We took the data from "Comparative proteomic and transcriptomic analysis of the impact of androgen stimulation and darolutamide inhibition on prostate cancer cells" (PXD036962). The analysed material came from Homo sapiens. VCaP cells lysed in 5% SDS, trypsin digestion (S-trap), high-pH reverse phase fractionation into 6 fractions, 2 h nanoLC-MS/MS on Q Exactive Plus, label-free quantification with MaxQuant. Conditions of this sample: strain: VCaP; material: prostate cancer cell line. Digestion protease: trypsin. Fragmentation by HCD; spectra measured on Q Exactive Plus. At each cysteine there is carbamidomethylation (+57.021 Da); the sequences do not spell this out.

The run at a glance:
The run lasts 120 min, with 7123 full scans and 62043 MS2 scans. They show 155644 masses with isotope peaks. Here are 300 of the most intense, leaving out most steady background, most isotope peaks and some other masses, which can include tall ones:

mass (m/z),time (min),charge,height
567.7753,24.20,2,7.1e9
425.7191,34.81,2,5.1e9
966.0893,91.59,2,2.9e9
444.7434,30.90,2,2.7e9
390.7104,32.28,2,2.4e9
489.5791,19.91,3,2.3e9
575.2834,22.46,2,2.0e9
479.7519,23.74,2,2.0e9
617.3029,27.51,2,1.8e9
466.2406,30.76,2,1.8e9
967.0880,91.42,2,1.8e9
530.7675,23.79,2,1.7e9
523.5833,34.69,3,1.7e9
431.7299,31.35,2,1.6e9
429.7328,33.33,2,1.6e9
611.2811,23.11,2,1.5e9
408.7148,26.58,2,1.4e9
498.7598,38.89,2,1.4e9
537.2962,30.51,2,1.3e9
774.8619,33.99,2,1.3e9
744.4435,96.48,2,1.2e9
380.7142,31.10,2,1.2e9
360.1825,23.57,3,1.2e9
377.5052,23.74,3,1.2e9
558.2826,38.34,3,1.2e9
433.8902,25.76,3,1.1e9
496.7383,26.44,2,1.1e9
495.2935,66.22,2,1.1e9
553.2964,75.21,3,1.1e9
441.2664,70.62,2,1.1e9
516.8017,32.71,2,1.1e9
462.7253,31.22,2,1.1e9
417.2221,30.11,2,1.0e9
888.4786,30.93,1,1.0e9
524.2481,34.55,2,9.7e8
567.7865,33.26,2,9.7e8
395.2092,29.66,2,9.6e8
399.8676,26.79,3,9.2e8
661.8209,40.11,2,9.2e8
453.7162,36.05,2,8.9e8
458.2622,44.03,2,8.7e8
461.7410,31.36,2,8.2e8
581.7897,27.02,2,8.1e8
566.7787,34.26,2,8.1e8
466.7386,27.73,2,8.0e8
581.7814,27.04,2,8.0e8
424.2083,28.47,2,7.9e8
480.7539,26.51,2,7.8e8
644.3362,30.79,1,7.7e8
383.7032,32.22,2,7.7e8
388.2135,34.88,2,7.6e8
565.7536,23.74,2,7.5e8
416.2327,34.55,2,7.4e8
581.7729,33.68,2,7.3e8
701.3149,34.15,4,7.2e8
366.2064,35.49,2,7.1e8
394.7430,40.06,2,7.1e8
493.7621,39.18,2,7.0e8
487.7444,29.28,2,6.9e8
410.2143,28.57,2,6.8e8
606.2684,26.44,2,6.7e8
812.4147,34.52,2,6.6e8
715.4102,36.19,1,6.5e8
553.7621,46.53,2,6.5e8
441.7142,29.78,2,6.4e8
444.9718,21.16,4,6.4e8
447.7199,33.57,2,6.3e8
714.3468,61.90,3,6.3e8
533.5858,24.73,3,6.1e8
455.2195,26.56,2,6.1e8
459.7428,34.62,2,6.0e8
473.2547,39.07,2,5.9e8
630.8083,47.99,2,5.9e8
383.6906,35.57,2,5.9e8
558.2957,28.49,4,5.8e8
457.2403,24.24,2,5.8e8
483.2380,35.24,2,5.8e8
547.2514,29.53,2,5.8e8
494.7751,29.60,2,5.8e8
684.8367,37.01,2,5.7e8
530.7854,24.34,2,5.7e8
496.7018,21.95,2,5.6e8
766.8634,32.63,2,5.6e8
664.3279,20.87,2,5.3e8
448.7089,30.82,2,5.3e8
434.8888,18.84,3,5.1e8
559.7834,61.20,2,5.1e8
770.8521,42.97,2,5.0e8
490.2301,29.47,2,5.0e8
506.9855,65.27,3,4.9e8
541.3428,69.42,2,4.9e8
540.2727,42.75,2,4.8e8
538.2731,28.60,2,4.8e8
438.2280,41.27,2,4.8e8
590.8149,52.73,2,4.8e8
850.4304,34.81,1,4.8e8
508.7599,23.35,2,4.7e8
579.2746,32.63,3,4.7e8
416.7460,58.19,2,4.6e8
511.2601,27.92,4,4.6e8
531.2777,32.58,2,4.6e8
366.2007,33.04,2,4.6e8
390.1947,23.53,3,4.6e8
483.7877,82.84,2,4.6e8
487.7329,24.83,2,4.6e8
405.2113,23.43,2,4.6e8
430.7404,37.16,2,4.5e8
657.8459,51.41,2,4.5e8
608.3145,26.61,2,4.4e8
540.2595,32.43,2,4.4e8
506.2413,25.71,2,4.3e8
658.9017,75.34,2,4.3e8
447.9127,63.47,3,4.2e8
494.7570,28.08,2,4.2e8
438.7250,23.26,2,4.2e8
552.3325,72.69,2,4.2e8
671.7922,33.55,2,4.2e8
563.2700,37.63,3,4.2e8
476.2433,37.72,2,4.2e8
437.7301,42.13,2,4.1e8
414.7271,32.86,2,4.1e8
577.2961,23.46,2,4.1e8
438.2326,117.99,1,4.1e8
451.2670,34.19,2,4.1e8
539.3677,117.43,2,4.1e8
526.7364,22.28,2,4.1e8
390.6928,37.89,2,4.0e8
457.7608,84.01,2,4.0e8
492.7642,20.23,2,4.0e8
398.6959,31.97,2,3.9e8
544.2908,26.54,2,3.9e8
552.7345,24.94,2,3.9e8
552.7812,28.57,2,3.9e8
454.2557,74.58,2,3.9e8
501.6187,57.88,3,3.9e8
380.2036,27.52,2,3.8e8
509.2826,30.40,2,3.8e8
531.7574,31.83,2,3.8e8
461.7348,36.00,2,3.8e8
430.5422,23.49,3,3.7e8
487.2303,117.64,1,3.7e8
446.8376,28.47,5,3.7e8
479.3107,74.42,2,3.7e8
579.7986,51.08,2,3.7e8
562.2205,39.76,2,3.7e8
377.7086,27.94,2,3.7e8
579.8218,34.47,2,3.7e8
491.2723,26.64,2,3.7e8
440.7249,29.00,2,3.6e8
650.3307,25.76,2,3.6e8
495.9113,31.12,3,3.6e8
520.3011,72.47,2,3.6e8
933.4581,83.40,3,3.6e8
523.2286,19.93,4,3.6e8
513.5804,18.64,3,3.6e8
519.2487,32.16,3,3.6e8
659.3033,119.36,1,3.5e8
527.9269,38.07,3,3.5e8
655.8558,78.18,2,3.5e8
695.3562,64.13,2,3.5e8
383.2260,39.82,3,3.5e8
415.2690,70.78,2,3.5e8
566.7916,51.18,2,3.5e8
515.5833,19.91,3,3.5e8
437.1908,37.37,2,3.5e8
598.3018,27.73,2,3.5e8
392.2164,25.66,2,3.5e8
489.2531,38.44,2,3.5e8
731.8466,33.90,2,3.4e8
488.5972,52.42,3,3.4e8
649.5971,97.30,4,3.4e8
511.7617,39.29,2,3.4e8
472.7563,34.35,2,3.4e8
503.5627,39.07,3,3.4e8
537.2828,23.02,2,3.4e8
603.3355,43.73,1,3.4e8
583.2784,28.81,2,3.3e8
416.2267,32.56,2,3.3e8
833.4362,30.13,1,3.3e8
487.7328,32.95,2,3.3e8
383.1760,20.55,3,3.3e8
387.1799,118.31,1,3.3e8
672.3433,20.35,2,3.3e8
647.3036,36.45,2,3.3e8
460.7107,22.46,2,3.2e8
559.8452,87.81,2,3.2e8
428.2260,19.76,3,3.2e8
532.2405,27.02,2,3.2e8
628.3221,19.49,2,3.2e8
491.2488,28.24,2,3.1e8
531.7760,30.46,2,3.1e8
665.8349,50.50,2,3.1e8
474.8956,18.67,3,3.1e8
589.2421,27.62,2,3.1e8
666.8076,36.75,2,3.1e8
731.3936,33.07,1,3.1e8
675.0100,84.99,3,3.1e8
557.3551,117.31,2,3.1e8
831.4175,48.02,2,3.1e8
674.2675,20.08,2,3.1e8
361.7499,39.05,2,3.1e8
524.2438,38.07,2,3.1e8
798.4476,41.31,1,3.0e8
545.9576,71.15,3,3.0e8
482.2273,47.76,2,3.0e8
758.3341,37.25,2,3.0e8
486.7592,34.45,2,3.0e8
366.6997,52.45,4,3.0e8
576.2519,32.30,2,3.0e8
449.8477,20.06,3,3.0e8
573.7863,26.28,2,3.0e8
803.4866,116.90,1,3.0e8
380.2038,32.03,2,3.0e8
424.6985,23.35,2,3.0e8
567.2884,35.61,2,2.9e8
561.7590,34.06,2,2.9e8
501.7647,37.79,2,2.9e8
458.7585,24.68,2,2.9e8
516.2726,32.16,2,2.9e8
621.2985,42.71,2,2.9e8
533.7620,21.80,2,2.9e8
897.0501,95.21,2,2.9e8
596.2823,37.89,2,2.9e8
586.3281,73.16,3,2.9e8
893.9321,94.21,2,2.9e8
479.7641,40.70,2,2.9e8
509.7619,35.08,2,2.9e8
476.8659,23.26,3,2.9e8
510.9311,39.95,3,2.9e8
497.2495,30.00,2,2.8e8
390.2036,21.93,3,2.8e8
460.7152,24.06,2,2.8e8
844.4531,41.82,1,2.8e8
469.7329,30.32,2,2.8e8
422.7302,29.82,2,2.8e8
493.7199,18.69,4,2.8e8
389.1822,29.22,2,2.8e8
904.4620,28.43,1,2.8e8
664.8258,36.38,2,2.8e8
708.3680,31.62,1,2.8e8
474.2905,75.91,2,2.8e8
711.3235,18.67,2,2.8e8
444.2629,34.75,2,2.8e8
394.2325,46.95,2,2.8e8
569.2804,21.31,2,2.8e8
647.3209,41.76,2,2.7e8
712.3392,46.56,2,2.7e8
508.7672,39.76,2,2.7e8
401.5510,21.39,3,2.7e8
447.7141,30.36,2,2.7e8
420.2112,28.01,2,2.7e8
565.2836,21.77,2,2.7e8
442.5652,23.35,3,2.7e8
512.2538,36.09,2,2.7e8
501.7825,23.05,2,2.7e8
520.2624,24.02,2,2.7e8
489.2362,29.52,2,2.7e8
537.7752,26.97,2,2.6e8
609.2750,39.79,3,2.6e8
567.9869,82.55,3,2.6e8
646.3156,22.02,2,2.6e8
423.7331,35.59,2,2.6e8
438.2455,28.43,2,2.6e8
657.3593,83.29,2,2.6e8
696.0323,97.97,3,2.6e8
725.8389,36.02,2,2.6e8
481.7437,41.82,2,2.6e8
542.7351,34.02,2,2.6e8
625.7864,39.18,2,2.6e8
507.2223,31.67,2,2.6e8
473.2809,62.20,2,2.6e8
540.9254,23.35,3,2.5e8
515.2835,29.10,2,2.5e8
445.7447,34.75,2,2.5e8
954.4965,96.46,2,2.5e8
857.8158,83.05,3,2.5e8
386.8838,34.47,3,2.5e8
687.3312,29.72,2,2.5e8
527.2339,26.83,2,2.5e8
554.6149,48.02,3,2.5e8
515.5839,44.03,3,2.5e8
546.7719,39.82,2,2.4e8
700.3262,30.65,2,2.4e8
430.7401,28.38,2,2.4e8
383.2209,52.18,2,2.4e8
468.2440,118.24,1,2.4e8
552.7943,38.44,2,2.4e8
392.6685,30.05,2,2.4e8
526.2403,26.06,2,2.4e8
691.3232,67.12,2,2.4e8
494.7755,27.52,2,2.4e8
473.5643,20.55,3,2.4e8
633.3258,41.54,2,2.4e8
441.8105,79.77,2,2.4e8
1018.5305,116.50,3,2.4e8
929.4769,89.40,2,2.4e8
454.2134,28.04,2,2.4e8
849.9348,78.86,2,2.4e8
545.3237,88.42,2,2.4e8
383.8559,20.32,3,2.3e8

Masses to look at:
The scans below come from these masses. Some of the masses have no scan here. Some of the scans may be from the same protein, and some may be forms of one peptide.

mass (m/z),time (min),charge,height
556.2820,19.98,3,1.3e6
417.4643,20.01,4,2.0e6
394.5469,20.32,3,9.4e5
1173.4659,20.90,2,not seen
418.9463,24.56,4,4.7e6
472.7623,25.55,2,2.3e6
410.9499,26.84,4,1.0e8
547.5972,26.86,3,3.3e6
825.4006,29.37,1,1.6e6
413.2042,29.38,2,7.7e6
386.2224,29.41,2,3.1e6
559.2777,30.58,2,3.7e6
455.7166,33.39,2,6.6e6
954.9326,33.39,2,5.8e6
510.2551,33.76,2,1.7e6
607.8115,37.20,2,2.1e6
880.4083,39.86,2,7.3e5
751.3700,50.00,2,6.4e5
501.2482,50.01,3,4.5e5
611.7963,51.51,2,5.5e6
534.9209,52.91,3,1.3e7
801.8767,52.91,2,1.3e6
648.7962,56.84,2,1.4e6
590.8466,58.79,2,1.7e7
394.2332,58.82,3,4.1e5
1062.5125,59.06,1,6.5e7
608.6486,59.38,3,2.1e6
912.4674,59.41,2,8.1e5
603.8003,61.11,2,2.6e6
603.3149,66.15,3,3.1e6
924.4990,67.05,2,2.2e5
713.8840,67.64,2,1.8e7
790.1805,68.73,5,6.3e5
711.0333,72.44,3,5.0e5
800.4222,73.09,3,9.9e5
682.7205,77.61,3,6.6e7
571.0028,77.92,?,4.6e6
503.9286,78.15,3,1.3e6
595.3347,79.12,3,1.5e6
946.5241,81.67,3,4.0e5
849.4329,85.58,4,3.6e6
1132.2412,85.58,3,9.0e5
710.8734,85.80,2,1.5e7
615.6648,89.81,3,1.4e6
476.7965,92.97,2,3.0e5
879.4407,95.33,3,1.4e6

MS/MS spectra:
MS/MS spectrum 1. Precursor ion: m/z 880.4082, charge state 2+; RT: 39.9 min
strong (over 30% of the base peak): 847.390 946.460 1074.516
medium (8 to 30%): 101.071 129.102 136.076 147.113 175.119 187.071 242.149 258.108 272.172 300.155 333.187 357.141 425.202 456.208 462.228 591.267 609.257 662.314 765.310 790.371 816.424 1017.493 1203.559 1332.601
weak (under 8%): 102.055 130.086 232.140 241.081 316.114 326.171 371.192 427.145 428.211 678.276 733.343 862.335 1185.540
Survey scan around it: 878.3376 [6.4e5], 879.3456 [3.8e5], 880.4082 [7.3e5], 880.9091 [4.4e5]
Leading candidate: GELQEEGAVGGAAEETGR
Confidence: near certain, 99%
Source protein: Pecanex-like protein 3 (PCNX3, Q9H6A9)
Explained peaks:
- Imm-Q, 101.07
- Imm-E, 102.06
- y1, 175.12
- b2, 187.07
- y2, 232.14
- LQ internal, 242.15
- QE internal, 258.11
- b3, 300.16
- EEG internal, 316.11
- y3, 333.19
- ELQ internal, 371.19
- b4, 428.21
- y4, 462.23
- y5, 591.27
- y6, 662.31
- y7, 733.34
- y8, 790.37
- y9, 847.39
- y10, 946.46
- y11, 1017.49
- y12, 1074.52
- y13-H2O, 1185.54
- y13, 1203.56
- y14, 1332.60

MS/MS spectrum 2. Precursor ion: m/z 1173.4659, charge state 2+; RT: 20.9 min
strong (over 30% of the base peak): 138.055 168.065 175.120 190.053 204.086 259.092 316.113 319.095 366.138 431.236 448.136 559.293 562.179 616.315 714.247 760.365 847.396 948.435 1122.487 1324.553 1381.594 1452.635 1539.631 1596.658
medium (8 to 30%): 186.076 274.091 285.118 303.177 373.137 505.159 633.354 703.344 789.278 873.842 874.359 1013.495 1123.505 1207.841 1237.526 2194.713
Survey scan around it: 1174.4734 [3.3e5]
Leading candidate: [+42.0106]-M[+15.9949]EEGGSTGSAGSDSSTSGSGGAQQR
Confidence: very likely, 90%
Source protein: DEP domain-containing mTOR-interacting protein (DEPTOR, Q8TB45)
Explained peaks:
- y1, 175.12
- b1, 190.05
- EE internal, 259.09
- y2, 303.18
- EEG internal, 316.11
- b2, 319.10
- EEGG internal, 373.14
- y3, 431.24
- b3, 448.14
- b4, 505.16
- y5, 559.29
- b5, 562.18
- y6, 616.32
- y7, 703.34
- y8, 760.37
- b8-H2O, 789.28
- y9, 847.40
- y10, 948.44
- y13, 1237.53
- y14, 1324.55
- y15, 1381.59
- y16, 1452.64
- y18, 1596.66

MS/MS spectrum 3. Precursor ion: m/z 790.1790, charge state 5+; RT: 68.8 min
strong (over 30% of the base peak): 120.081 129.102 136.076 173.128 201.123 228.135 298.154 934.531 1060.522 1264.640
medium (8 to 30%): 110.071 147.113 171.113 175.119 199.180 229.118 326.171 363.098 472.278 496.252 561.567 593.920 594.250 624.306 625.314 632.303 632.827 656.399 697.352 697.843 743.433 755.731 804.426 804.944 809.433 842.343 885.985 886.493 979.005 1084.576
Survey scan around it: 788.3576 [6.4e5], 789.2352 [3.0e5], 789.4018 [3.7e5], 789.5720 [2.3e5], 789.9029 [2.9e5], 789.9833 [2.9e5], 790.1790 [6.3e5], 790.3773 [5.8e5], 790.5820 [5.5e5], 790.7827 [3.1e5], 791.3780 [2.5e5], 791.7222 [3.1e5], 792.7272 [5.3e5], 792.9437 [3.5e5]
Leading candidate: CSDAAGYPHATHDLEGPPLDAYSIQGQHTISPLDLAK isolated at M+1
Confidence: toss-up, 40%
Next best: CSDAAGYPHATHDLEGPPLDAYSIQGQ[+0.9840]HTISPLDLAK, long shot, 10%; CSDAAGYPHATHDLEGPPLDAYSIQ[+0.9840]GQHTISPLDLAK, long shot, 5%
Source protein: Poly(rC)-binding protein 1 (PCBP1, Q15365), if the peptide is right
Explained peaks, taking the likeliest candidate:
- Imm-H, 110.07
- y1-H2O, 129.10
- Imm-Y, 136.08
- y1, 147.11
- y2-NH3, 201.12
- PLD internal, 326.17
- b3, 363.10
- b16(3+), 561.57
- b17(3+), 593.92
- b17(3+) M+1, 594.25
- y6, 656.40
- y7, 743.43
- y16(2+), 885.99
- y16(2+) M+1, 886.49
- y18(2+), 979.01

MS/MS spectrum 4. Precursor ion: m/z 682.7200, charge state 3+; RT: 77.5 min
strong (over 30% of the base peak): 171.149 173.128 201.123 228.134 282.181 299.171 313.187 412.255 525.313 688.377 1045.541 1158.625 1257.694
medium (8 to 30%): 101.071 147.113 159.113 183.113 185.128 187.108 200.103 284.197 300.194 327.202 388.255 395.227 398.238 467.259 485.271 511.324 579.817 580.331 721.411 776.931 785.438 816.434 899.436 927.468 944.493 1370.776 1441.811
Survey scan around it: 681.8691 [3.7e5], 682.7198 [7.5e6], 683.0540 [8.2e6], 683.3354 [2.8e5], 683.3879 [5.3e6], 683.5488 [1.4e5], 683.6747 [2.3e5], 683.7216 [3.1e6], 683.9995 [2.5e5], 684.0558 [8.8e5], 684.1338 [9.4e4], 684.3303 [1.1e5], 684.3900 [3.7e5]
Leading candidate: no confident match

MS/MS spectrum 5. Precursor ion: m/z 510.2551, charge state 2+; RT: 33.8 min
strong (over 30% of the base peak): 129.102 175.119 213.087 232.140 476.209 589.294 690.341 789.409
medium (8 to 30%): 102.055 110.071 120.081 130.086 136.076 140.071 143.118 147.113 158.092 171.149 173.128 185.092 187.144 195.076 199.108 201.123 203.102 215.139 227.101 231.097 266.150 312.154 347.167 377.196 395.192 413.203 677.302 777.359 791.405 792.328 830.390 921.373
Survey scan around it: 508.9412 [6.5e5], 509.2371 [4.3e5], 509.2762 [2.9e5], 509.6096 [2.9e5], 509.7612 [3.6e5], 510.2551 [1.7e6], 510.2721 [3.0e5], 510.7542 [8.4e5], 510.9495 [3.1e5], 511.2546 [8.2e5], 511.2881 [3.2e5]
Leading candidate: ETVTLEDGR
Confidence: near certain, 99%
Source protein: Probable C-mannosyltransferase DPY19L4 (DPY19L4, Q7Z388)
Explained peaks:
- a1, 102.06
- y1-NH3, 158.09
- TV-CO internal, 173.13
- y1, 175.12
- TL-CO internal, 187.14
- TV internal, 201.12
- a2, 203.10
- b2-H2O, 213.09
- TL internal, 215.14
- b2, 231.10
- y2, 232.14
- b3-H2O, 312.15
- y3, 347.17
- b4-H2O, 413.20
- y4, 476.21
- y5, 589.29
- y6, 690.34
- y7, 789.41

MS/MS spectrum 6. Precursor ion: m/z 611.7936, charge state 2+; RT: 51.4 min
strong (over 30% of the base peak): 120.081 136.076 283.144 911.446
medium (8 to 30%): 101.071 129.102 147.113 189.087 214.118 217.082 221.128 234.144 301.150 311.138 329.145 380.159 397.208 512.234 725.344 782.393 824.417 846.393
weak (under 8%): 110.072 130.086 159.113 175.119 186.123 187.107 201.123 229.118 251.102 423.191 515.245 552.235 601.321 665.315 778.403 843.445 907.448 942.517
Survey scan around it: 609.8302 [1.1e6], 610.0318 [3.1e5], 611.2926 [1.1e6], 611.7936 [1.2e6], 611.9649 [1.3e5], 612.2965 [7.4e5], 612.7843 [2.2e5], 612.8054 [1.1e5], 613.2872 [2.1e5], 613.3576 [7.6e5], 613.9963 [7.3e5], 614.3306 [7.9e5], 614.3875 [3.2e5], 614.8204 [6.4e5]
Leading candidate: SEVELLEM[+15.9949]EK
Confidence: very likely, 90%
Source protein: MORC family CW-type zinc finger protein 3 (MORC3, Q14149)
Explained peaks:
- y1-H2O, 129.10
- y1-NH3, 130.09
- y1, 147.11
- a2, 189.09
- b2, 217.08
- y3, 423.19
- y4, 552.24
- y5-CH4SO, 601.32
- y5, 665.32
- y6, 778.40
- b7-H2O, 782.39
- y7-CH4SO, 843.45
- y7, 907.45
- y8-CH4SO, 942.52
Apparently also in the isolation window: FYSVNVDYSK [z=2] - y2 234.14, b2 311.14, y3 397.21, y4 512.23, y6 725.34, y7 824.42, y8 911.45

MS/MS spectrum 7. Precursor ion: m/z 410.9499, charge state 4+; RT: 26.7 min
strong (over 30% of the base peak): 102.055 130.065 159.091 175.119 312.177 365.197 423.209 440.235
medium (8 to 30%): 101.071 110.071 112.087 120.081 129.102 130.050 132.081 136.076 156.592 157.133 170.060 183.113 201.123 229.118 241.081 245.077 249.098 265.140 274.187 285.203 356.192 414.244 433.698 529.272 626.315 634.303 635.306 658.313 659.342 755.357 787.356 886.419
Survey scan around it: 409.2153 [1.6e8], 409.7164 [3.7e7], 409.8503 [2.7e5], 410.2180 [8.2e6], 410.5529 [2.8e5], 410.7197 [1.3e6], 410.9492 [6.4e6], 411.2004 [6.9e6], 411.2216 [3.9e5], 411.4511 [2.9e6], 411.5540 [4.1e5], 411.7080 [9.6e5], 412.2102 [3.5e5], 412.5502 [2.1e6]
Leading candidate: RKEDEVEEWQHR
Confidence: near certain, 99%
Source protein: Ezrin (EZR, P15311)
Explained peaks:
- Imm-Q, 101.07
- Imm-E, 102.06
- Imm-H, 110.07
- Imm-R-NH3, 112.09
- y2(2+), 156.59
- Imm-W, 159.09
- y1, 175.12
- EV-CO internal, 201.12
- EV internal, 229.12
- ED internal, 245.08
- b4(2+), 265.14
- b2, 285.20
- y2, 312.18
- b3, 414.24
- y3-NH3, 423.21
- y6-H2O(2+), 433.70
- y3, 440.24
- b4, 529.27
- y4, 626.32
- b5, 658.31
- y5, 755.36
- b7, 886.42

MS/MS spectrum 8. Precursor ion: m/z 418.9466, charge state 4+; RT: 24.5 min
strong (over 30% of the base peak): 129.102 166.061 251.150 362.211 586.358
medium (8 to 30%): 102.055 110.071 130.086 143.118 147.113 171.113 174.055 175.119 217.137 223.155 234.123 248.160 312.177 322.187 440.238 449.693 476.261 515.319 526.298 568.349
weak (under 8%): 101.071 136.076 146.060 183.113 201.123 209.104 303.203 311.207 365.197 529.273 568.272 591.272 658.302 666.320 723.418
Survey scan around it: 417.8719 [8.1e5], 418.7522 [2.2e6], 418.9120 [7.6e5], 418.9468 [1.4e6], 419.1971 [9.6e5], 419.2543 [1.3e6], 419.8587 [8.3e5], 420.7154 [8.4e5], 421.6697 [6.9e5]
Leading candidate: RKEDEVEEW[+31.9898]QHR
Confidence: toss-up, 40%
Source protein: Ezrin (EZR, P15311), if the peptide is right
Explained peaks:
- Imm-Q, 101.07
- Imm-E, 102.06
- Imm-H, 110.07
- y1, 175.12
- y2, 312.18
- y3, 440.24
- y6-H2O(2+), 449.69
- b4, 529.27
- y4, 658.30

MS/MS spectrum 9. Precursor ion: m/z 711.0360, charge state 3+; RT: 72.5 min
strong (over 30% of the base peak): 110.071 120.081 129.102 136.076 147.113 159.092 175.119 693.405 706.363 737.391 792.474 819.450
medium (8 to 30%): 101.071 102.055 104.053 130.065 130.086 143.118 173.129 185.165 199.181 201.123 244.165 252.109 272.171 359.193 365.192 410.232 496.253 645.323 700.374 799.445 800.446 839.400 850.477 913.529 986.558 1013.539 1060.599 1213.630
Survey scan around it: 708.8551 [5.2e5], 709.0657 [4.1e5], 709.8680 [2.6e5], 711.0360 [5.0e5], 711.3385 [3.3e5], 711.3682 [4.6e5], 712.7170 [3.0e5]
Leading candidate: [+27.9949]-RIPVQAVWAGWGHASENPK
Confidence: long shot, 35%
Source protein: Acetyl-CoA carboxylase 1 (ACACA, Q13085) (or a close relative), if the peptide is right
Explained peaks:
- Imm-Q, 101.07
- Imm-E, 102.06
- Imm-H, 110.07
- y1-H2O, 129.10
- y1-NH3, 130.09
- y1, 147.11
- Imm-W, 159.09
- y2, 244.17
- y6, 645.32
- b6, 693.41
- b7, 792.47
- y8, 839.40

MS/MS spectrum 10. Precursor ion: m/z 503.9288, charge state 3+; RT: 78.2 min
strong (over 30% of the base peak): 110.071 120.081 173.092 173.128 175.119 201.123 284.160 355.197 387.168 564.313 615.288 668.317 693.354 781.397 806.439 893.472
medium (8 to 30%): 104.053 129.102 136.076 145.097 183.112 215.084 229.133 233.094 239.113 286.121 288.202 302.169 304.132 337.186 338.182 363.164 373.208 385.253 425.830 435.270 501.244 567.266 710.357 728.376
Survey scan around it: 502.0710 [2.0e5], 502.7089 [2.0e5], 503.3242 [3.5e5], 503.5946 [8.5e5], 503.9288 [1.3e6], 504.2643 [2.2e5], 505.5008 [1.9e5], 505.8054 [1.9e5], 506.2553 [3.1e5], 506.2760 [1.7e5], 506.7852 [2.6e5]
Leading candidate: no reliable match
Some peaks fit a peptide that may have been co-isolated: LSLEEFIR [z=2] - y1 175.12, b2 201.12, y2 288.20, y3 435.27, y4 564.31, y5 693.35, y6 806.44, y7 893.47

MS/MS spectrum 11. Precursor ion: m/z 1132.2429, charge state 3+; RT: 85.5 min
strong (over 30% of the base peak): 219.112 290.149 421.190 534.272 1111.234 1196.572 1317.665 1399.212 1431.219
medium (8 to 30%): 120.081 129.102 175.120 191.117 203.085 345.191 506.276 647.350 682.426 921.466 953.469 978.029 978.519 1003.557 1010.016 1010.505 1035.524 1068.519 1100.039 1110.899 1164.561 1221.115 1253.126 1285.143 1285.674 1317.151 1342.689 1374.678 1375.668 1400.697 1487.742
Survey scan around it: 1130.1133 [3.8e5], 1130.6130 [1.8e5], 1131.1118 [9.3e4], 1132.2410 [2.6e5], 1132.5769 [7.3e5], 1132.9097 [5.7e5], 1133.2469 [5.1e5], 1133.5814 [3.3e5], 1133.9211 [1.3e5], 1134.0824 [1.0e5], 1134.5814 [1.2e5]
Leading candidate: AFAMIIDKLEEDINSSM[+15.9949]TNSTAASRPPVTLR
Confidence: very likely, 90%
Source protein: Poly(rC)-binding protein 1 (PCBP1, Q15365)
Explained peaks:
- Imm-F, 120.08
- y1, 175.12
- a2, 191.12
- AM internal, 203.09
- b2, 219.11
- b3, 290.15
- b4, 421.19
- a5, 506.28
- b5, 534.27
- b6, 647.35
- y6, 682.43
- y18(2+), 953.47
- b9, 1003.56
- y19(2+), 1010.02
- prec-CH4SO(3+), 1110.90
- prec-CH4SO(3+) M+1, 1111.23
- b21(2+), 1164.56
- y22(2+), 1196.57
- y23-CH4SO(2+), 1221.12
- y23(2+), 1253.13
- y24(2+), 1317.15
- y25(2+), 1374.68
- y26-CH4SO(2+), 1399.21
- y26(2+), 1431.22
- y27(2+), 1487.74

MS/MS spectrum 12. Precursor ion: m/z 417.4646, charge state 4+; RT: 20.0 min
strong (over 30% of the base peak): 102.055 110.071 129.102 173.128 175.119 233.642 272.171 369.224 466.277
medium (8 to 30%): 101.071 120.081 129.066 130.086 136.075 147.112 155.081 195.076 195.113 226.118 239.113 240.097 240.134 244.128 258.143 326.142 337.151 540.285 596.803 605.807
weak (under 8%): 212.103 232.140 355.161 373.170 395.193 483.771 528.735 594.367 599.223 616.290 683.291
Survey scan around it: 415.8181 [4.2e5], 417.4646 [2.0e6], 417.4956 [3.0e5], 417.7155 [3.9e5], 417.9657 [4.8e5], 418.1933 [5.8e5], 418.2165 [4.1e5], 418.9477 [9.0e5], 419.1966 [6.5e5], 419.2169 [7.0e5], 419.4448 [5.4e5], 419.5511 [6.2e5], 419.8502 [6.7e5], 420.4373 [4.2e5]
Leading candidate: QQSIEDKEDKPPPR
Confidence: near certain, 99%
Source protein: Protein PRRC2B (PRRC2B, Q5JSZ5)
Explained peaks:
- a1, 101.07
- Imm-E, 102.06
- y1, 175.12
- PP internal, 195.11
- y4(2+), 233.64
- b2-H2O, 239.11
- b2-NH3, 240.10
- KE-H2O internal, 240.13
- DK internal, 244.13
- KE internal, 258.14
- y2, 272.17
- b3-H2O, 326.14
- EDK-H2O internal, 355.16
- y3, 369.22
- EDK internal, 373.17
- y4, 466.28
- y8(2+), 483.77
- y5, 594.37
- y10-H2O(2+), 596.80
- y10(2+), 605.81

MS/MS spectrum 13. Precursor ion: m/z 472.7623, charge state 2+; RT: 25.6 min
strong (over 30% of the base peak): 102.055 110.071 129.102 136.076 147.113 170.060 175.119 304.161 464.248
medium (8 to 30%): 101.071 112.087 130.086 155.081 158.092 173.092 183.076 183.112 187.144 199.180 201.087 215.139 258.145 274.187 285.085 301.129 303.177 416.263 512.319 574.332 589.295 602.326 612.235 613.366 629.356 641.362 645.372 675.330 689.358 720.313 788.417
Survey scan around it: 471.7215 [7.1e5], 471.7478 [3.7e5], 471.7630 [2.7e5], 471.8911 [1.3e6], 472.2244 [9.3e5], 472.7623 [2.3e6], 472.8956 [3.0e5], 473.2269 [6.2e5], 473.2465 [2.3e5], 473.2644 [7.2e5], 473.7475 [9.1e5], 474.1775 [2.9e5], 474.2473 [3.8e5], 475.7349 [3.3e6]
Leading candidate: RLLEEER
Confidence: toss-up, 50%
Next best: RILEEER, toss-up, 50%
The sequence fits with Ile and with Leu.
Source protein: Protein PRRC2B (PRRC2B, Q5JSZ5) (or a close relative)
Explained peaks, taking the likeliest candidate:
- Imm-E, 102.06
- Imm-R-NH3, 112.09
- y1-NH3, 158.09
- y1, 175.12
- y2, 304.16
- prec-NH3(2+), 464.25
- b4, 512.32
- a5, 613.37
- b5, 641.36
- y5, 675.33
- y6, 788.42

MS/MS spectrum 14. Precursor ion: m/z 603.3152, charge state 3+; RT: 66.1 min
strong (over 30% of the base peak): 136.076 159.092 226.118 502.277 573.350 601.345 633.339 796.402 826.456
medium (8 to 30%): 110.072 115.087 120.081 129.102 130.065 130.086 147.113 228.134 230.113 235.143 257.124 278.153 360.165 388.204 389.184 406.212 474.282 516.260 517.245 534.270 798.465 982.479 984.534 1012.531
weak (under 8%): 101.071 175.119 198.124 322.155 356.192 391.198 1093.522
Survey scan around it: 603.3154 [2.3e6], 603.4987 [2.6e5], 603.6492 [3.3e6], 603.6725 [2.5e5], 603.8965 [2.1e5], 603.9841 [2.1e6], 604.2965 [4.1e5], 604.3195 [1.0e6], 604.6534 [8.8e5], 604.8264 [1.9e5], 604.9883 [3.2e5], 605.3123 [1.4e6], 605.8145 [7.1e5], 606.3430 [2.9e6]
Leading candidate: RPTFVPQWYVQQMK
Confidence: near certain, 99%
Source protein: Zinc finger CCCH-type antiviral protein 1 (ZC3HAV1, Q7Z2W4)
Explained peaks:
- Imm-Q, 101.07
- Imm-F, 120.08
- y1-H2O, 129.10
- y1-NH3, 130.09
- Imm-Y, 136.08
- y1, 147.11
- Imm-W, 159.09
- PQ-CO internal, 198.12
- PQ internal, 226.12
- VQ internal, 228.13
- QQ internal, 257.12
- y2, 278.15
- VQQ internal, 356.19
- y3-H2O, 388.20
- y3-NH3, 389.18
- YVQ internal, 391.20
- y3, 406.21
- a4, 474.28
- b4, 502.28
- y4-H2O, 516.26
- y4-NH3, 517.25
- y4, 534.27
- a5, 573.35
- b5, 601.35
- y5, 633.34
- y6, 796.40
- a7, 798.47
- b7, 826.46
- y7, 982.48
- a8, 984.53
- b8, 1012.53
- y8-NH3, 1093.52

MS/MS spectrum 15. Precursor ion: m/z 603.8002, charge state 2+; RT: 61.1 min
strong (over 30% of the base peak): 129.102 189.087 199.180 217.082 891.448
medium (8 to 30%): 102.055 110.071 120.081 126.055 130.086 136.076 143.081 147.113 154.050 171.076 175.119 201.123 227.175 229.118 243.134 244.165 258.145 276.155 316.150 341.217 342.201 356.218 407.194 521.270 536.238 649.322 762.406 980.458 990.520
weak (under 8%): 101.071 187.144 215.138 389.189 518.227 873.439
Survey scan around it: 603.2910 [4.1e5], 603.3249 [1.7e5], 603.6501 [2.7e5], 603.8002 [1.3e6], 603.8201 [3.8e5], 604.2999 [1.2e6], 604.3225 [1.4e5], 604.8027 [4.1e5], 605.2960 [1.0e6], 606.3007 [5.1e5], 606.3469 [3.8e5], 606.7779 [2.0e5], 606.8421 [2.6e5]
Against scan 6, this peptide measures about 15.99 Da lighter. The peaks in common include that scan's b2 and y1. Moved by the same mass: that scan's y3 to 407.19, y4 to 536.24, y5 to 649.32, y6 to 762.41, y7 to 891.45.
Leading candidate: SEVELLEMEK
Confidence: near certain, 99%
Source protein: MORC family CW-type zinc finger protein 3 (MORC3, Q14149)
Explained peaks:
- Imm-E, 102.06
- y1-H2O, 129.10
- y1-NH3, 130.09
- y1, 147.11
- a2, 189.09
- LL-CO internal, 199.18
- EV-CO internal, 201.12
- EL-CO internal, 215.14
- b2, 217.08
- LL internal, 227.18
- EV internal, 229.12
- EL internal, 243.13
- y2-H2O, 258.15
- y2, 276.16
- b3, 316.15
- VEL internal, 342.20
- ELL internal, 356.22
- y3-H2O, 389.19
- y3, 407.19
- y4-H2O, 518.23
- y4, 536.24
- y5, 649.32
- y6, 762.41
- y7-H2O, 873.44
- y7, 891.45
- y8, 990.52

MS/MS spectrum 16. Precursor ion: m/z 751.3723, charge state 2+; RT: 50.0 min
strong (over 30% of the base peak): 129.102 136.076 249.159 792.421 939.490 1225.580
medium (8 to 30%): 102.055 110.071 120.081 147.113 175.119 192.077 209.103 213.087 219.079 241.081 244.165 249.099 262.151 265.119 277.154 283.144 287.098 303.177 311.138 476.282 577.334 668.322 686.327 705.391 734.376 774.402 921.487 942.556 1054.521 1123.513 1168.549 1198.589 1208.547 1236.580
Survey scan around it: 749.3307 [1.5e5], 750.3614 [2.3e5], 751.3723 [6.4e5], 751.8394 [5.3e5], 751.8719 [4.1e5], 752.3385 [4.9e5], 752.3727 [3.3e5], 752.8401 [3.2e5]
Leading candidate: LYGNDFSQTTISR
Confidence: near certain, 99%
Source protein: Isoform 6 of POU domain, class 2, transcription factor 1 (POU2F1, P14859-6) (or a close relative)
Explained peaks:
- Imm-F, 120.08
- Imm-Y, 136.08
- y1, 175.12
- a2, 249.16
- y2, 262.15
- b2, 277.15
- GND internal, 287.10
- y4, 476.28
- y5, 577.33
- y6, 705.39
- y7-H2O, 774.40
- y7, 792.42
- y8-H2O, 921.49
- y8, 939.49
- y9, 1054.52
- y10, 1168.55
- y11-NH3, 1208.55
- y11, 1225.58

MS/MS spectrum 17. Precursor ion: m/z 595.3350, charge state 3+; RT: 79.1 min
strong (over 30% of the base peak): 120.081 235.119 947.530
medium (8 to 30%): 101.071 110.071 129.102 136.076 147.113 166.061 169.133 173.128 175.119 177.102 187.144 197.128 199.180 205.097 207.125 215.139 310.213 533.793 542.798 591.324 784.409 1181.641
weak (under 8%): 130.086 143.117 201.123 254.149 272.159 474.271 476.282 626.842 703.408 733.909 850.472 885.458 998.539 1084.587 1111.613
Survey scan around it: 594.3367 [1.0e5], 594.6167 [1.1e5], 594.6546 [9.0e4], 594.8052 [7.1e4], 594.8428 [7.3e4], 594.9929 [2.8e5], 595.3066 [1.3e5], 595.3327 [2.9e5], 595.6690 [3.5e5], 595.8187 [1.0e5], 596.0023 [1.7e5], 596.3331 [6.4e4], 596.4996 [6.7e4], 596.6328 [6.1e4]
Leading candidate: FGLTLAPHPFNITISR
Confidence: near certain, 99%
Source protein: Cytochrome P450 2U1 (CYP2U1, Q7Z449)
Explained peaks:
- Imm-H, 110.07
- Imm-F, 120.08
- IS-CO internal, 173.13
- y1, 175.12
- a2, 177.10
- LT-CO internal, 187.14
- LT-H2O internal, 197.13
- IS internal, 201.12
- b2, 205.10
- PH-CO internal, 207.13
- LT internal, 215.14
- PH internal, 235.12
- GLT-H2O internal, 254.15
- GLT internal, 272.16
- y8(2+), 474.27
- y4, 476.28
- y9-H2O(2+), 533.79
- y9(2+), 542.80
- y10(2+), 591.32
- y11(2+), 626.84
- y6, 703.41
- y13(2+), 733.91
- y7, 850.47
- y8, 947.53
- y9, 1084.59
- y10, 1181.64

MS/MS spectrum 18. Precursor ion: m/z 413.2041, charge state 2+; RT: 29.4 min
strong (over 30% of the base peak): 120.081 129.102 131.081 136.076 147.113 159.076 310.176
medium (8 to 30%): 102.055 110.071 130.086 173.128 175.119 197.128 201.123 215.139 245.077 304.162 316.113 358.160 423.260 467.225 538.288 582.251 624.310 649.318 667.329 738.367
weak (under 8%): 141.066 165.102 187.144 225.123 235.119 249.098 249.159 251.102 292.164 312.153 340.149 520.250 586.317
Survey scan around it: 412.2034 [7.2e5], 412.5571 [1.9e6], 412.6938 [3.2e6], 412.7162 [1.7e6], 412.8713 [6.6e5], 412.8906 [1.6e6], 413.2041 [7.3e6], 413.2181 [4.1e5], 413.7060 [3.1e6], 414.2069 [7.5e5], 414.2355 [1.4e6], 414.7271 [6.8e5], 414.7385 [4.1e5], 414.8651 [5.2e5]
Leading candidate: SAEDIYK
Confidence: near certain, 99%
Source protein: Probable C-mannosyltransferase DPY19L4 (DPY19L4, Q7Z388)
Explained peaks:
- Imm-E, 102.06
- y1-H2O, 129.10
- y1-NH3, 130.09
- a2, 131.08
- Imm-Y, 136.08
- b2-H2O, 141.07
- y1, 147.11
- b2, 159.08
- ED internal, 245.08
- y2-H2O, 292.16
- y2, 310.18
- AED internal, 316.11
- EDI-H2O internal, 340.15
- EDI internal, 358.16
- y3, 423.26
- y4, 538.29
- y5-H2O, 649.32
- y5, 667.33
- y6, 738.37

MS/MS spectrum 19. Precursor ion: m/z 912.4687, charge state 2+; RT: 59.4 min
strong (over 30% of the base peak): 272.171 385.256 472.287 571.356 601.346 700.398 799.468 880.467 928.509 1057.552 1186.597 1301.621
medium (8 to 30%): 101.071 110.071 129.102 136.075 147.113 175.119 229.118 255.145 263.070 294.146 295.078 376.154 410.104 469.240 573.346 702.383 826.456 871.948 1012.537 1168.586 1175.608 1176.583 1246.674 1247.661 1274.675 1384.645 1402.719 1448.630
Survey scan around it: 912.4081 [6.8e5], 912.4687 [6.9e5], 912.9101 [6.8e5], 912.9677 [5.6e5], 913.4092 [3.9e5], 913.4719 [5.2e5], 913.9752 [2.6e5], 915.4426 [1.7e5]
Against scan 14, this peptide measures about 16.00 Da heavier. The peaks in common include that scan's b5, b7, b8 and y1. Moved by the same mass: that scan's y2 to 294.15.
Leading candidate: RPTFVPQWYVQQM[+15.9949]K
Confidence: very likely, 90%
Source protein: Zinc finger CCCH-type antiviral protein 1 (ZC3HAV1, Q7Z2W4)
Explained peaks:
- Imm-Q, 101.07
- y1-H2O, 129.10
- Imm-Y, 136.08
- y1, 147.11
- y2, 294.15
- a5, 573.35
- b5, 601.35
- b7, 826.46
- prec-CH4SO(2+), 880.47
- b8, 1012.54
- b9, 1175.61
- a10, 1246.67
- b10, 1274.68
- b11, 1402.72

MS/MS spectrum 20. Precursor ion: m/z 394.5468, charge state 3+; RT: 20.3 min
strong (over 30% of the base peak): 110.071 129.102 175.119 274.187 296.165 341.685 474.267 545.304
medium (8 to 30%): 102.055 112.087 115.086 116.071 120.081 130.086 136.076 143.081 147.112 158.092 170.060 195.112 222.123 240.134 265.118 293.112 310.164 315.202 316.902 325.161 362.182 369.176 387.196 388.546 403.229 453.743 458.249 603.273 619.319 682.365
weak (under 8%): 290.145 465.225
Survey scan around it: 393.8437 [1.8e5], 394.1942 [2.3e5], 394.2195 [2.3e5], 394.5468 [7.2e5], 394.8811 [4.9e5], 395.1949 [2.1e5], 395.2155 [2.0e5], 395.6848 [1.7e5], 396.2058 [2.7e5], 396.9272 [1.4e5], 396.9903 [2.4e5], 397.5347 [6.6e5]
Leading candidate: EKELHAAEVR
Confidence: near certain, 99%
Source protein: Stathmin-3 (STMN3, Q9NZ72)
Explained peaks:
- a1, 102.06
- Imm-H, 110.07
- Imm-R-NH3, 112.09
- AA-CO internal, 115.09
- AA internal, 143.08
- y1-NH3, 158.09
- y1, 175.12
- b2-H2O, 240.13
- y2, 274.19
- b5-H2O(2+), 310.16
- y6(2+), 341.69
- b3-H2O, 369.18
- prec-H2O(3+), 388.55
- y3, 403.23
- y8-H2O(2+), 453.74
- y4, 474.27
- y5, 545.30
- b5-H2O, 619.32
- y6, 682.37

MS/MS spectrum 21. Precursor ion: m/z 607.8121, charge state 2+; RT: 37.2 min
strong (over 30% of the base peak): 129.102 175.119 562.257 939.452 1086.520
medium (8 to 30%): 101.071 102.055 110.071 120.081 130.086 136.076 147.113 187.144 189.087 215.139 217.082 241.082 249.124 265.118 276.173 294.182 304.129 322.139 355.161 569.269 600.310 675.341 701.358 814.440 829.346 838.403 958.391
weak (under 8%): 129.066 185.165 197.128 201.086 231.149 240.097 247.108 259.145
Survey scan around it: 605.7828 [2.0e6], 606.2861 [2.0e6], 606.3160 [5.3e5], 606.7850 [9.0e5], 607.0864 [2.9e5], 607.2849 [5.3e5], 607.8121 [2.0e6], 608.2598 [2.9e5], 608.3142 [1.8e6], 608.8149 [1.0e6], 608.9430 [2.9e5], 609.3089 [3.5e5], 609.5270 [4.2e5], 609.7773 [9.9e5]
Leading candidate: KFTYLGSQDR
Confidence: near certain, 99%
Source protein: Zinc finger CCCH-type antiviral protein 1 (ZC3HAV1, Q7Z2W4)
Explained peaks:
- Imm-Q, 101.07
- Imm-F, 120.08
- Imm-Y, 136.08
- y1, 175.12
- b2-NH3, 259.15
- b2, 276.17
- y5, 562.26
- y6, 675.34
- y7, 838.40
- y8, 939.45
- y9, 1086.52

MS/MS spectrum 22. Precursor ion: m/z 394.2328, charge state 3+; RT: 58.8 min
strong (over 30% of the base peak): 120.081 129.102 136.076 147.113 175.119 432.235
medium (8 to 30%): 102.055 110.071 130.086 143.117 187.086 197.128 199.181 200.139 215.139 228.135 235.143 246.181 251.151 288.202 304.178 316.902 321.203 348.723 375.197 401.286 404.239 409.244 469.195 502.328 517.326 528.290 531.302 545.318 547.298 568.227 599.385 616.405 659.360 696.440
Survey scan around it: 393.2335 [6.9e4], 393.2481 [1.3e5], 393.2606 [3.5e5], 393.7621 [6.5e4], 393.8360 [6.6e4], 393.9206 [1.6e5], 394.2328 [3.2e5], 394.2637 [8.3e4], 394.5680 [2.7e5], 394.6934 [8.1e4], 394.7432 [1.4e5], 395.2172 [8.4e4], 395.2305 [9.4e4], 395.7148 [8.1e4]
Leading candidate: RFQINIYVK
Confidence: near certain, 99%
Source protein: Lysosome membrane protein 2 (SCARB2, Q14108)
Explained peaks:
- Imm-F, 120.08
- y1-H2O, 129.10
- y1-NH3, 130.09
- Imm-Y, 136.08
- y1, 147.11
- IN-CO internal, 200.14
- IN internal, 228.14
- y2, 246.18
- b2, 304.18
- a3, 404.24
- y3, 409.24
- b3, 432.24
- a4, 517.33
- b4-NH3, 528.29
- b4, 545.32
- b5, 659.36

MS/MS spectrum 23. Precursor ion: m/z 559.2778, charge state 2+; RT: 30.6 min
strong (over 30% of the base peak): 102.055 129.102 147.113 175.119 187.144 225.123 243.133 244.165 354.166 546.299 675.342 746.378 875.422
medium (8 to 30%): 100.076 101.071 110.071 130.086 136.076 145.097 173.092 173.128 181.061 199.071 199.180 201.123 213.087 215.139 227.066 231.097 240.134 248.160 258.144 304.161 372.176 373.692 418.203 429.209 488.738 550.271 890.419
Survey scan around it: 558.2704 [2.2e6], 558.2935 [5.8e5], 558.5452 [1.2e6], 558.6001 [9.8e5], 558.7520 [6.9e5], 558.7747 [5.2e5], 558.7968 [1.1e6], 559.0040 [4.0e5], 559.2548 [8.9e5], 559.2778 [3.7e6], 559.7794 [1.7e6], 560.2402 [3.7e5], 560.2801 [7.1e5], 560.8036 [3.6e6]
Leading candidate: [+27.9949]-ITEAEKNER
Confidence: very likely, 90%
Source protein: Ezrin (EZR, P15311)
Explained peaks:
- Imm-E, 102.06
- y1, 175.12
- TE-H2O internal, 213.09
- a2, 215.14
- b2-H2O, 225.12
- TE internal, 231.10
- EK-H2O internal, 240.13
- b2, 243.13
- EK internal, 258.14
- y2, 304.16
- b3-H2O, 354.17
- b3, 372.18
- y6(2+), 373.69
- y3, 418.20
- y7-H2O(2+), 429.21
- y8(2+), 488.74
- y4, 546.30
- prec-H2O(2+), 550.27
- y5, 675.34
- y6, 746.38
- y7, 875.42

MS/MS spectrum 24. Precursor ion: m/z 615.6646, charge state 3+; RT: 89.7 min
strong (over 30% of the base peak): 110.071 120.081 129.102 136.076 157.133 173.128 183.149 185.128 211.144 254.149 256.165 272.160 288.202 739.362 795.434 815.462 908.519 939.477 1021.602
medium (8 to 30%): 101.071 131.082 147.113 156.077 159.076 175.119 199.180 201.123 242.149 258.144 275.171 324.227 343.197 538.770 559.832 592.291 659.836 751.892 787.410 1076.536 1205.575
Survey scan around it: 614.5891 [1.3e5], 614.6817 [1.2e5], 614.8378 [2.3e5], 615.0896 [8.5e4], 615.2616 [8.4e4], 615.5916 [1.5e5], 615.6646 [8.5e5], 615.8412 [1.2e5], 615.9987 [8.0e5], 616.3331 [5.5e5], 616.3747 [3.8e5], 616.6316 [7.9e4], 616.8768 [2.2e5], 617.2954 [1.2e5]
Leading candidate: ASLAAILEHSLFSTEQK
Confidence: near certain, 99%
Source protein: MORC family CW-type zinc finger protein 3 (MORC3, Q14149)
Explained peaks:
- Imm-Q, 101.07
- Imm-H, 110.07
- Imm-F, 120.08
- y1-H2O, 129.10
- a2, 131.08
- y1, 147.11
- LA-CO internal, 157.13
- b2, 159.08
- SL-CO internal, 173.13
- LA internal, 185.13
- SL internal, 201.12
- b3-H2O, 254.15
- LAA internal, 256.17
- y2-NH3, 258.14
- b3, 272.16
- y2, 275.17
- b4, 343.20
- y9(2+), 538.77
- y5, 592.29
- y11(2+), 659.84
- y6, 739.36
- y13(2+), 751.89
- y14(2+), 787.41
- y8, 939.48
- y9, 1076.54
- y10, 1205.58
Apparently also in the isolation window: IPILSTFLTAR [z=2] - y1 175.12, b2 211.14, b3 324.23, y7 795.43, y8 908.52, y9 1021.60

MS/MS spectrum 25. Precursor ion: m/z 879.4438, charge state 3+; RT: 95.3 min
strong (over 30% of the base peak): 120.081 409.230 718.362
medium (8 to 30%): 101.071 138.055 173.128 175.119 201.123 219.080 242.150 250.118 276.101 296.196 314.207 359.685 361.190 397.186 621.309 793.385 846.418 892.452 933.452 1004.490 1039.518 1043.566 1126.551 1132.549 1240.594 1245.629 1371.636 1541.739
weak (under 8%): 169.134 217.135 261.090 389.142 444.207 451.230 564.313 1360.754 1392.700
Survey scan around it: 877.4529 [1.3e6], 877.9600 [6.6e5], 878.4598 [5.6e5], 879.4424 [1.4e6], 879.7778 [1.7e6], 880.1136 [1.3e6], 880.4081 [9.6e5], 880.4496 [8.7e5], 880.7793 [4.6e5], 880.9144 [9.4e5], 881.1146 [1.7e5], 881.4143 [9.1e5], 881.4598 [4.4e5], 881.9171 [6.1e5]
Leading candidate: LSLMEQVSGVEAFLQASQPPDPHR
Confidence: near certain, 99%
Source protein: Insulin receptor substrate 2 (IRS2, Q9Y4H2)
Explained peaks:
- Imm-Q, 101.07
- Imm-F, 120.08
- a2, 173.13
- y1, 175.12
- b2, 201.12
- LQ internal, 242.15
- ME internal, 261.09
- b3-H2O, 296.20
- b3, 314.21
- y6(2+), 359.69
- y3, 409.23
- EQVS internal, 444.21
- y5, 621.31
- y6, 718.36
- y7, 846.42
- y8, 933.45
- y9, 1004.49
- y10, 1132.55
- y11, 1245.63
- y12, 1392.70

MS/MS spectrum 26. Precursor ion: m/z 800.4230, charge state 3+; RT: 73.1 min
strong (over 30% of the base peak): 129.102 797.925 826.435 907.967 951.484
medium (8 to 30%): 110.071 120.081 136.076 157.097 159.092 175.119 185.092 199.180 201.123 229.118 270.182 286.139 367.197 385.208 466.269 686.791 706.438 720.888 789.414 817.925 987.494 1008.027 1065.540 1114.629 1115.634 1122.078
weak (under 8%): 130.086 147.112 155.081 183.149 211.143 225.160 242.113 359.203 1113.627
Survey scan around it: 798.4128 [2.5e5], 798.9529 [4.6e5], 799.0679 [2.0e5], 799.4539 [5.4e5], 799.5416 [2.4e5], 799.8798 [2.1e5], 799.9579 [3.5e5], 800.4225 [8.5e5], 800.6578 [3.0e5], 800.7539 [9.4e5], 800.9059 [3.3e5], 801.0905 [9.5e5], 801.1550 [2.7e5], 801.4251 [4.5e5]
Leading candidate: GVLDLSYGPGPSLRPQNVTSWR
Confidence: very likely, 90%
Source protein: Protein PRRC2B (PRRC2B, Q5JSZ5)
Explained peaks:
- a2, 129.10
- Imm-Y, 136.08
- GP internal, 155.08
- b2, 157.10
- Imm-W, 159.09
- y1, 175.12
- PS internal, 185.09
- LS internal, 201.12
- LD internal, 229.12
- GPS internal, 242.11
- b3, 270.18
- b4-H2O, 367.20
- b4, 385.21
- y12(2+), 720.89
- y14-NH3(2+), 789.41
- y14(2+), 797.93
- y15-NH3(2+), 817.93
- y15(2+), 826.44
- y16(2+), 907.97
- y17(2+), 951.48
- y8, 987.49
- y18(2+), 1008.03
- y19(2+), 1065.54
- y20(2+), 1122.08

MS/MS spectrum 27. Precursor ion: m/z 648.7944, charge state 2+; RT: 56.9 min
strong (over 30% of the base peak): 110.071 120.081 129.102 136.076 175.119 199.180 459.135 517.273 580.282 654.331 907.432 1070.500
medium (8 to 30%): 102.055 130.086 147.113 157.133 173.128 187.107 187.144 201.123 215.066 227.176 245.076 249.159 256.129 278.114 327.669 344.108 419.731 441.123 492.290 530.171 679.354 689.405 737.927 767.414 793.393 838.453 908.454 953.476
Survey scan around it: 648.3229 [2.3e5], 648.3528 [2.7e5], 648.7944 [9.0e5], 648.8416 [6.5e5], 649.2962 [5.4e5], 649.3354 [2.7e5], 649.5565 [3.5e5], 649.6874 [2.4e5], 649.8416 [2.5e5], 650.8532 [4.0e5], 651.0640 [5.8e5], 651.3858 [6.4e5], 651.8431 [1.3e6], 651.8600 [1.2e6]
Leading candidate: [+27.9949]-DAEDALHNLDR
Confidence: likely, 80%
Source protein: Serine/arginine-rich splicing factor 10 (SRSF10, O75494), if the peptide is right
Explained peaks:
- Imm-E, 102.06
- Imm-H, 110.07
- y1, 175.12
- b2, 215.07
- y5(2+), 327.67
- b3, 344.11
- y7(2+), 419.73
- b4-H2O, 441.12
- b4, 459.14
- y4, 517.27
- b5, 530.17
- y5, 654.33
- y6, 767.41
- y7, 838.45
- y8, 953.48

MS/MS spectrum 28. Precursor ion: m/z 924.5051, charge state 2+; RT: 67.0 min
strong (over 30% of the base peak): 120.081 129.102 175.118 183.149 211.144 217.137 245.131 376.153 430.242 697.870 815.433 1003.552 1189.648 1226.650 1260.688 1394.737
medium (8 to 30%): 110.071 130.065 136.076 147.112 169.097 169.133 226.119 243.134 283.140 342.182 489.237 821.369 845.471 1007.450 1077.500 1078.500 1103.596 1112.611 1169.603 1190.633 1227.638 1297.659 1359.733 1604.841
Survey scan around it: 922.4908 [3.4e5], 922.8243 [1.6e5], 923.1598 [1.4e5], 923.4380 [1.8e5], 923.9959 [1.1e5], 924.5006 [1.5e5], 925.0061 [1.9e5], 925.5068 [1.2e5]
Leading candidate: LDM[+15.9949]LVASVGTGGTITGIAR
Confidence: very likely, 90%
Source protein: Cystathionine beta-synthase (CBS, P35520)
Explained peaks:
- y1, 175.12
- b3, 376.15
- b4, 489.24
- y11, 1003.55
- y13, 1189.65
- y14, 1260.69

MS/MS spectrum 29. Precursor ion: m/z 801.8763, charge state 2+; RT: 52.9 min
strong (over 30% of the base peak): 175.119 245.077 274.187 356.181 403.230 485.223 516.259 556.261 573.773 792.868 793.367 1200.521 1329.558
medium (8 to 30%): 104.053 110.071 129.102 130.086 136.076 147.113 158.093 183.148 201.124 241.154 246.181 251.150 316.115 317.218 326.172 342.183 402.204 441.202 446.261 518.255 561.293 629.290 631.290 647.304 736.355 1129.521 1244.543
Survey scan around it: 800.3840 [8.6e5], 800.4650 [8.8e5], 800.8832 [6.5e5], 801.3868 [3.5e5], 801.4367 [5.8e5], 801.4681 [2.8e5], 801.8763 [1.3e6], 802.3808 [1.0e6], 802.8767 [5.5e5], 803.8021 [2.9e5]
Leading candidate: MPLDDLDREDEVR
Confidence: near certain, 99%
Source protein: Nuclear pore complex protein Nup107 (NUP107, P57740)
Explained peaks:
- Imm-M, 104.05
- y1-NH3, 158.09
- y1, 175.12
- ED internal, 245.08
- y2, 274.19
- PLD internal, 326.17
- b3, 342.18
- y6(2+), 402.20
- y3, 403.23
- y8(2+), 516.26
- y4, 518.26
- y9(2+), 573.77
- y5-H2O, 629.29
- y10(2+), 631.29
- y5, 647.30
- y12(2+), 736.36
- prec-H2O(2+), 792.87
- prec-NH3(2+), 793.37
- y9-NH3, 1129.52
- b10, 1200.52
- y10-NH3, 1244.54
- b11, 1329.56

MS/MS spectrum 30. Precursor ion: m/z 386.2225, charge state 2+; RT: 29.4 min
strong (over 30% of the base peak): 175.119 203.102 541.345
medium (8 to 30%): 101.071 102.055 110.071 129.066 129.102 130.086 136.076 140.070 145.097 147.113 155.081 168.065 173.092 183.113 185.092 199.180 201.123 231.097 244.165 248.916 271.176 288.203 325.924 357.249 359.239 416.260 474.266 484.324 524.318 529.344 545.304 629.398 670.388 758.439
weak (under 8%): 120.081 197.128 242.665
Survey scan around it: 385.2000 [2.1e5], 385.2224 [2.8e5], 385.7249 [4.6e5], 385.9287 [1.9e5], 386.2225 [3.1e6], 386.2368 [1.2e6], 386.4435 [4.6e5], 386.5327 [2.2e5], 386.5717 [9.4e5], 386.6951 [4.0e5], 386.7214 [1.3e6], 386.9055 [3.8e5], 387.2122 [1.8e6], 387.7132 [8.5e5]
Leading candidate: TEGPVIR
Confidence: near certain, 99%
Source protein: XK-related protein 7 (XKR7, Q5GH72)
Explained peaks:
- Imm-E, 102.06
- GP internal, 155.08
- y1, 175.12
- PV internal, 197.13
- a2, 203.10
- b2, 231.10
- y4(2+), 242.67
- y5(2+), 271.18
- y2, 288.20
- y4, 484.32
- y5-NH3, 524.32
- y5, 541.35
- y6, 670.39

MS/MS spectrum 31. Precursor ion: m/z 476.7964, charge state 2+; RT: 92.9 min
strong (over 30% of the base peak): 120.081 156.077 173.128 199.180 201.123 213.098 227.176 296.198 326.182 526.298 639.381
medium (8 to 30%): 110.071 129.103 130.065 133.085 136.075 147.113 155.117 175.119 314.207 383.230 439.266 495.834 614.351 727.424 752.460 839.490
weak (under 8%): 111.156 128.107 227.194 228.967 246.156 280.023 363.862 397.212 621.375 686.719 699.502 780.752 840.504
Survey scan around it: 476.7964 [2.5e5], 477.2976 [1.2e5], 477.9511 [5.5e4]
Leading candidate: LLSLHLEK
Confidence: likely, 65%
Source protein: Proline-rich protein 25 (PRR25, Q96S07), if the peptide is right
Explained peaks:
- Imm-H, 110.07
- y1-H2O, 129.10
- y1, 147.11
- a2, 199.18
- b2, 227.18
- b3-H2O, 296.20
- b3, 314.21
- y4, 526.30
- y5-H2O, 621.38
- y5, 639.38
- y7, 839.49

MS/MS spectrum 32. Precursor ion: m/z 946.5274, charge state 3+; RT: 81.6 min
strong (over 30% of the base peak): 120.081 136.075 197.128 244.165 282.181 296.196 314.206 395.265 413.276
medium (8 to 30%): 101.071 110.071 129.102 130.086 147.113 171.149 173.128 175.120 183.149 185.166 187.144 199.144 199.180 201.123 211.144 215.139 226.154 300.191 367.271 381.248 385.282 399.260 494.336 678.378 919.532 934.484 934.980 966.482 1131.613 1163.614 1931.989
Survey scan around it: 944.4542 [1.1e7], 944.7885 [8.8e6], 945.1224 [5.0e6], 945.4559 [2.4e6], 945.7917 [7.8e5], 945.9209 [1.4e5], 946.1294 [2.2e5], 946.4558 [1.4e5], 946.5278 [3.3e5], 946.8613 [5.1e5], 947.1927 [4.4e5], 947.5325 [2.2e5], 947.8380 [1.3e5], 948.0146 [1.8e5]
Leading candidate: LTVVVPLAIPHM[+15.9949]TSENTVLQGYTIPK
Confidence: very likely, 90%
Source protein: Cytochrome P450 2U1 (CYP2U1, Q7Z449)
Explained peaks:
- Imm-Q, 101.07
- Imm-H, 110.07
- y1-H2O, 129.10
- y1-NH3, 130.09
- Imm-Y, 136.08
- y1, 147.11
- VV-CO internal, 171.15
- TV-CO internal, 173.13
- PL-CO internal, 183.15
- a2, 187.14
- b2-H2O, 197.13
- VV internal, 199.14
- TV internal, 201.12
- PL internal, 211.14
- b2, 215.14
- y2-H2O, 226.15
- y2, 244.17
- PLA internal, 282.18
- b3-H2O, 296.20
- TVV internal, 300.19
- b3, 314.21
- VPLA internal, 381.25
- a4, 385.28
- b4-H2O, 395.27
- TVVV internal, 399.26
- b4, 413.28
- b5-H2O, 494.34
- y6, 678.38
- y8, 919.53
- y17-CH4SO(2+), 934.48
- y17-CH4SO(2+) M+1, 934.98
- y17(2+), 966.48
- y21-CH4SO(2+), 1131.61
- y21(2+), 1163.61

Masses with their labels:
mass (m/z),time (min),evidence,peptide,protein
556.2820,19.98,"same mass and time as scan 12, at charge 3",QQSIEDKEDKPPPR,PRRC2B
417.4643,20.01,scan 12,QQSIEDKEDKPPPR,PRRC2B
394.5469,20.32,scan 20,EKELHAAEVR,STMN3
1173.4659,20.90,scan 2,[+42.0106]-M[+15.9949]EEGGSTGSAGSDSSTSGSGGAQQR,DEPTOR
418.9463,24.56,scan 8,RKEDEVEEW[+31.9898]QHR (only a guess),"EZR, if the peptide is right"
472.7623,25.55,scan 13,RLLEEER (I or L uncertain),PRRC2B (or a close relative)
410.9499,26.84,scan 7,RKEDEVEEWQHR,EZR
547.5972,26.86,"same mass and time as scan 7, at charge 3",RKEDEVEEWQHR,EZR
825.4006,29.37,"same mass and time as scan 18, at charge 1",SAEDIYK,DPY19L4
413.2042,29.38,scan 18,SAEDIYK,DPY19L4
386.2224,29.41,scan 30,TEGPVIR,XKR7
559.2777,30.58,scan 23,[+27.9949]-ITEAEKNER,EZR
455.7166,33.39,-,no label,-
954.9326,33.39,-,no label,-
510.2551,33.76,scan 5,ETVTLEDGR,DPY19L4
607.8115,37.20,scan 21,KFTYLGSQDR,ZC3HAV1
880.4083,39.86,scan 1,GELQEEGAVGGAAEETGR,PCNX3
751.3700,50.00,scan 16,LYGNDFSQTTISR,POU2F1 (or a close relative)
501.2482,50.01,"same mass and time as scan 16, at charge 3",LYGNDFSQTTISR,POU2F1 (or a close relative)
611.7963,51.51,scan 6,SEVELLEM[+15.9949]EK,MORC3
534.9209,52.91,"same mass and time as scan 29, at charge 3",MPLDDLDREDEVR,NUP107
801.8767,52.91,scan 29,MPLDDLDREDEVR,NUP107
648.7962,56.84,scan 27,[+27.9949]-DAEDALHNLDR (uncertain),"SRSF10, if the peptide is right"
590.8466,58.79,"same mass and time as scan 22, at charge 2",RFQINIYVK,SCARB2
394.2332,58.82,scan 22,RFQINIYVK,SCARB2
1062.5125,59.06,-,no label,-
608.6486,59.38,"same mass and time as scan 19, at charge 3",RPTFVPQWYVQQM[+15.9949]K,ZC3HAV1
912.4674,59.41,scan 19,RPTFVPQWYVQQM[+15.9949]K,ZC3HAV1
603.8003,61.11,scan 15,SEVELLEMEK,MORC3
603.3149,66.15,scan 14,RPTFVPQWYVQQMK,ZC3HAV1
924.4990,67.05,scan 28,LDM[+15.9949]LVASVGTGGTITGIAR,CBS
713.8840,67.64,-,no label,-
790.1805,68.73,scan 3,CSDAAGYPHATHDLEGPPLDAYSIQGQHTISPLDLAK isolated at M+1 (only a guess),"PCBP1, if the peptide is right"
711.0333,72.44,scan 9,[+27.9949]-RIPVQAVWAGWGHASENPK (only a guess),"ACACA (or a close relative), if the peptide is right"
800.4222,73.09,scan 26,GVLDLSYGPGPSLRPQNVTSWR,PRRC2B
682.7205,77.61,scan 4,no label,-
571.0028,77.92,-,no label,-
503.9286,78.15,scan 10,no label,-
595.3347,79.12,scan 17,FGLTLAPHPFNITISR,CYP2U1
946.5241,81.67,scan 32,LTVVVPLAIPHM[+15.9949]TSENTVLQGYTIPK,CYP2U1
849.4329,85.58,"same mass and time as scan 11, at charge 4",AFAMIIDKLEEDINSSM[+15.9949]TNSTAASRPPVTLR,PCBP1
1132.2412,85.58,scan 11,AFAMIIDKLEEDINSSM[+15.9949]TNSTAASRPPVTLR,PCBP1
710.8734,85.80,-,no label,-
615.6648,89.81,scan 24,ASLAAILEHSLFSTEQK,MORC3
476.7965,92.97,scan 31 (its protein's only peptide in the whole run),LLSLHLEK (uncertain),"PRR25, if the peptide is right (rests on one peptide)"
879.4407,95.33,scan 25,LSLMEQVSGVEAFLQASQPPDPHR,IRS2

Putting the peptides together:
- Scans 5 and 18: 2 peptides of Probable C-mannosyltransferase DPY19L4 (DPY19L4, Q7Z388). These scans cover residues 451-459 and 625-631 of its 723 residues.
- Scans 6, 15 and 24: 2 peptides of MORC family CW-type zinc finger protein 3 (MORC3, Q14149). These scans cover residues 164-180 and 835-844 of its 939 residues.
- Scans 7 and 23: 2 peptides of Ezrin (EZR, P15311). These scans cover residues 437-448 and 518-526 of its 586 residues. Scan 8 may belong here too.
- Scans 12, 13 and 26: 3 peptides of Protein PRRC2B (PRRC2B, Q5JSZ5). These scans cover residues 189-210, 478-491 and 1572-1578 of its 2229 residues. 1 of the peptides could also come from a close relative.
- Scans 14, 19 and 21: 2 peptides of Zinc finger CCCH-type antiviral protein 1 (ZC3HAV1, Q7Z2W4). These scans cover residues 296-305 and 682-695 of its 902 residues.
- Scans 17 and 32: 2 peptides of Cytochrome P450 2U1 (CYP2U1, Q7Z449). These scans cover residues 413-438 and 528-543 of its 544 residues.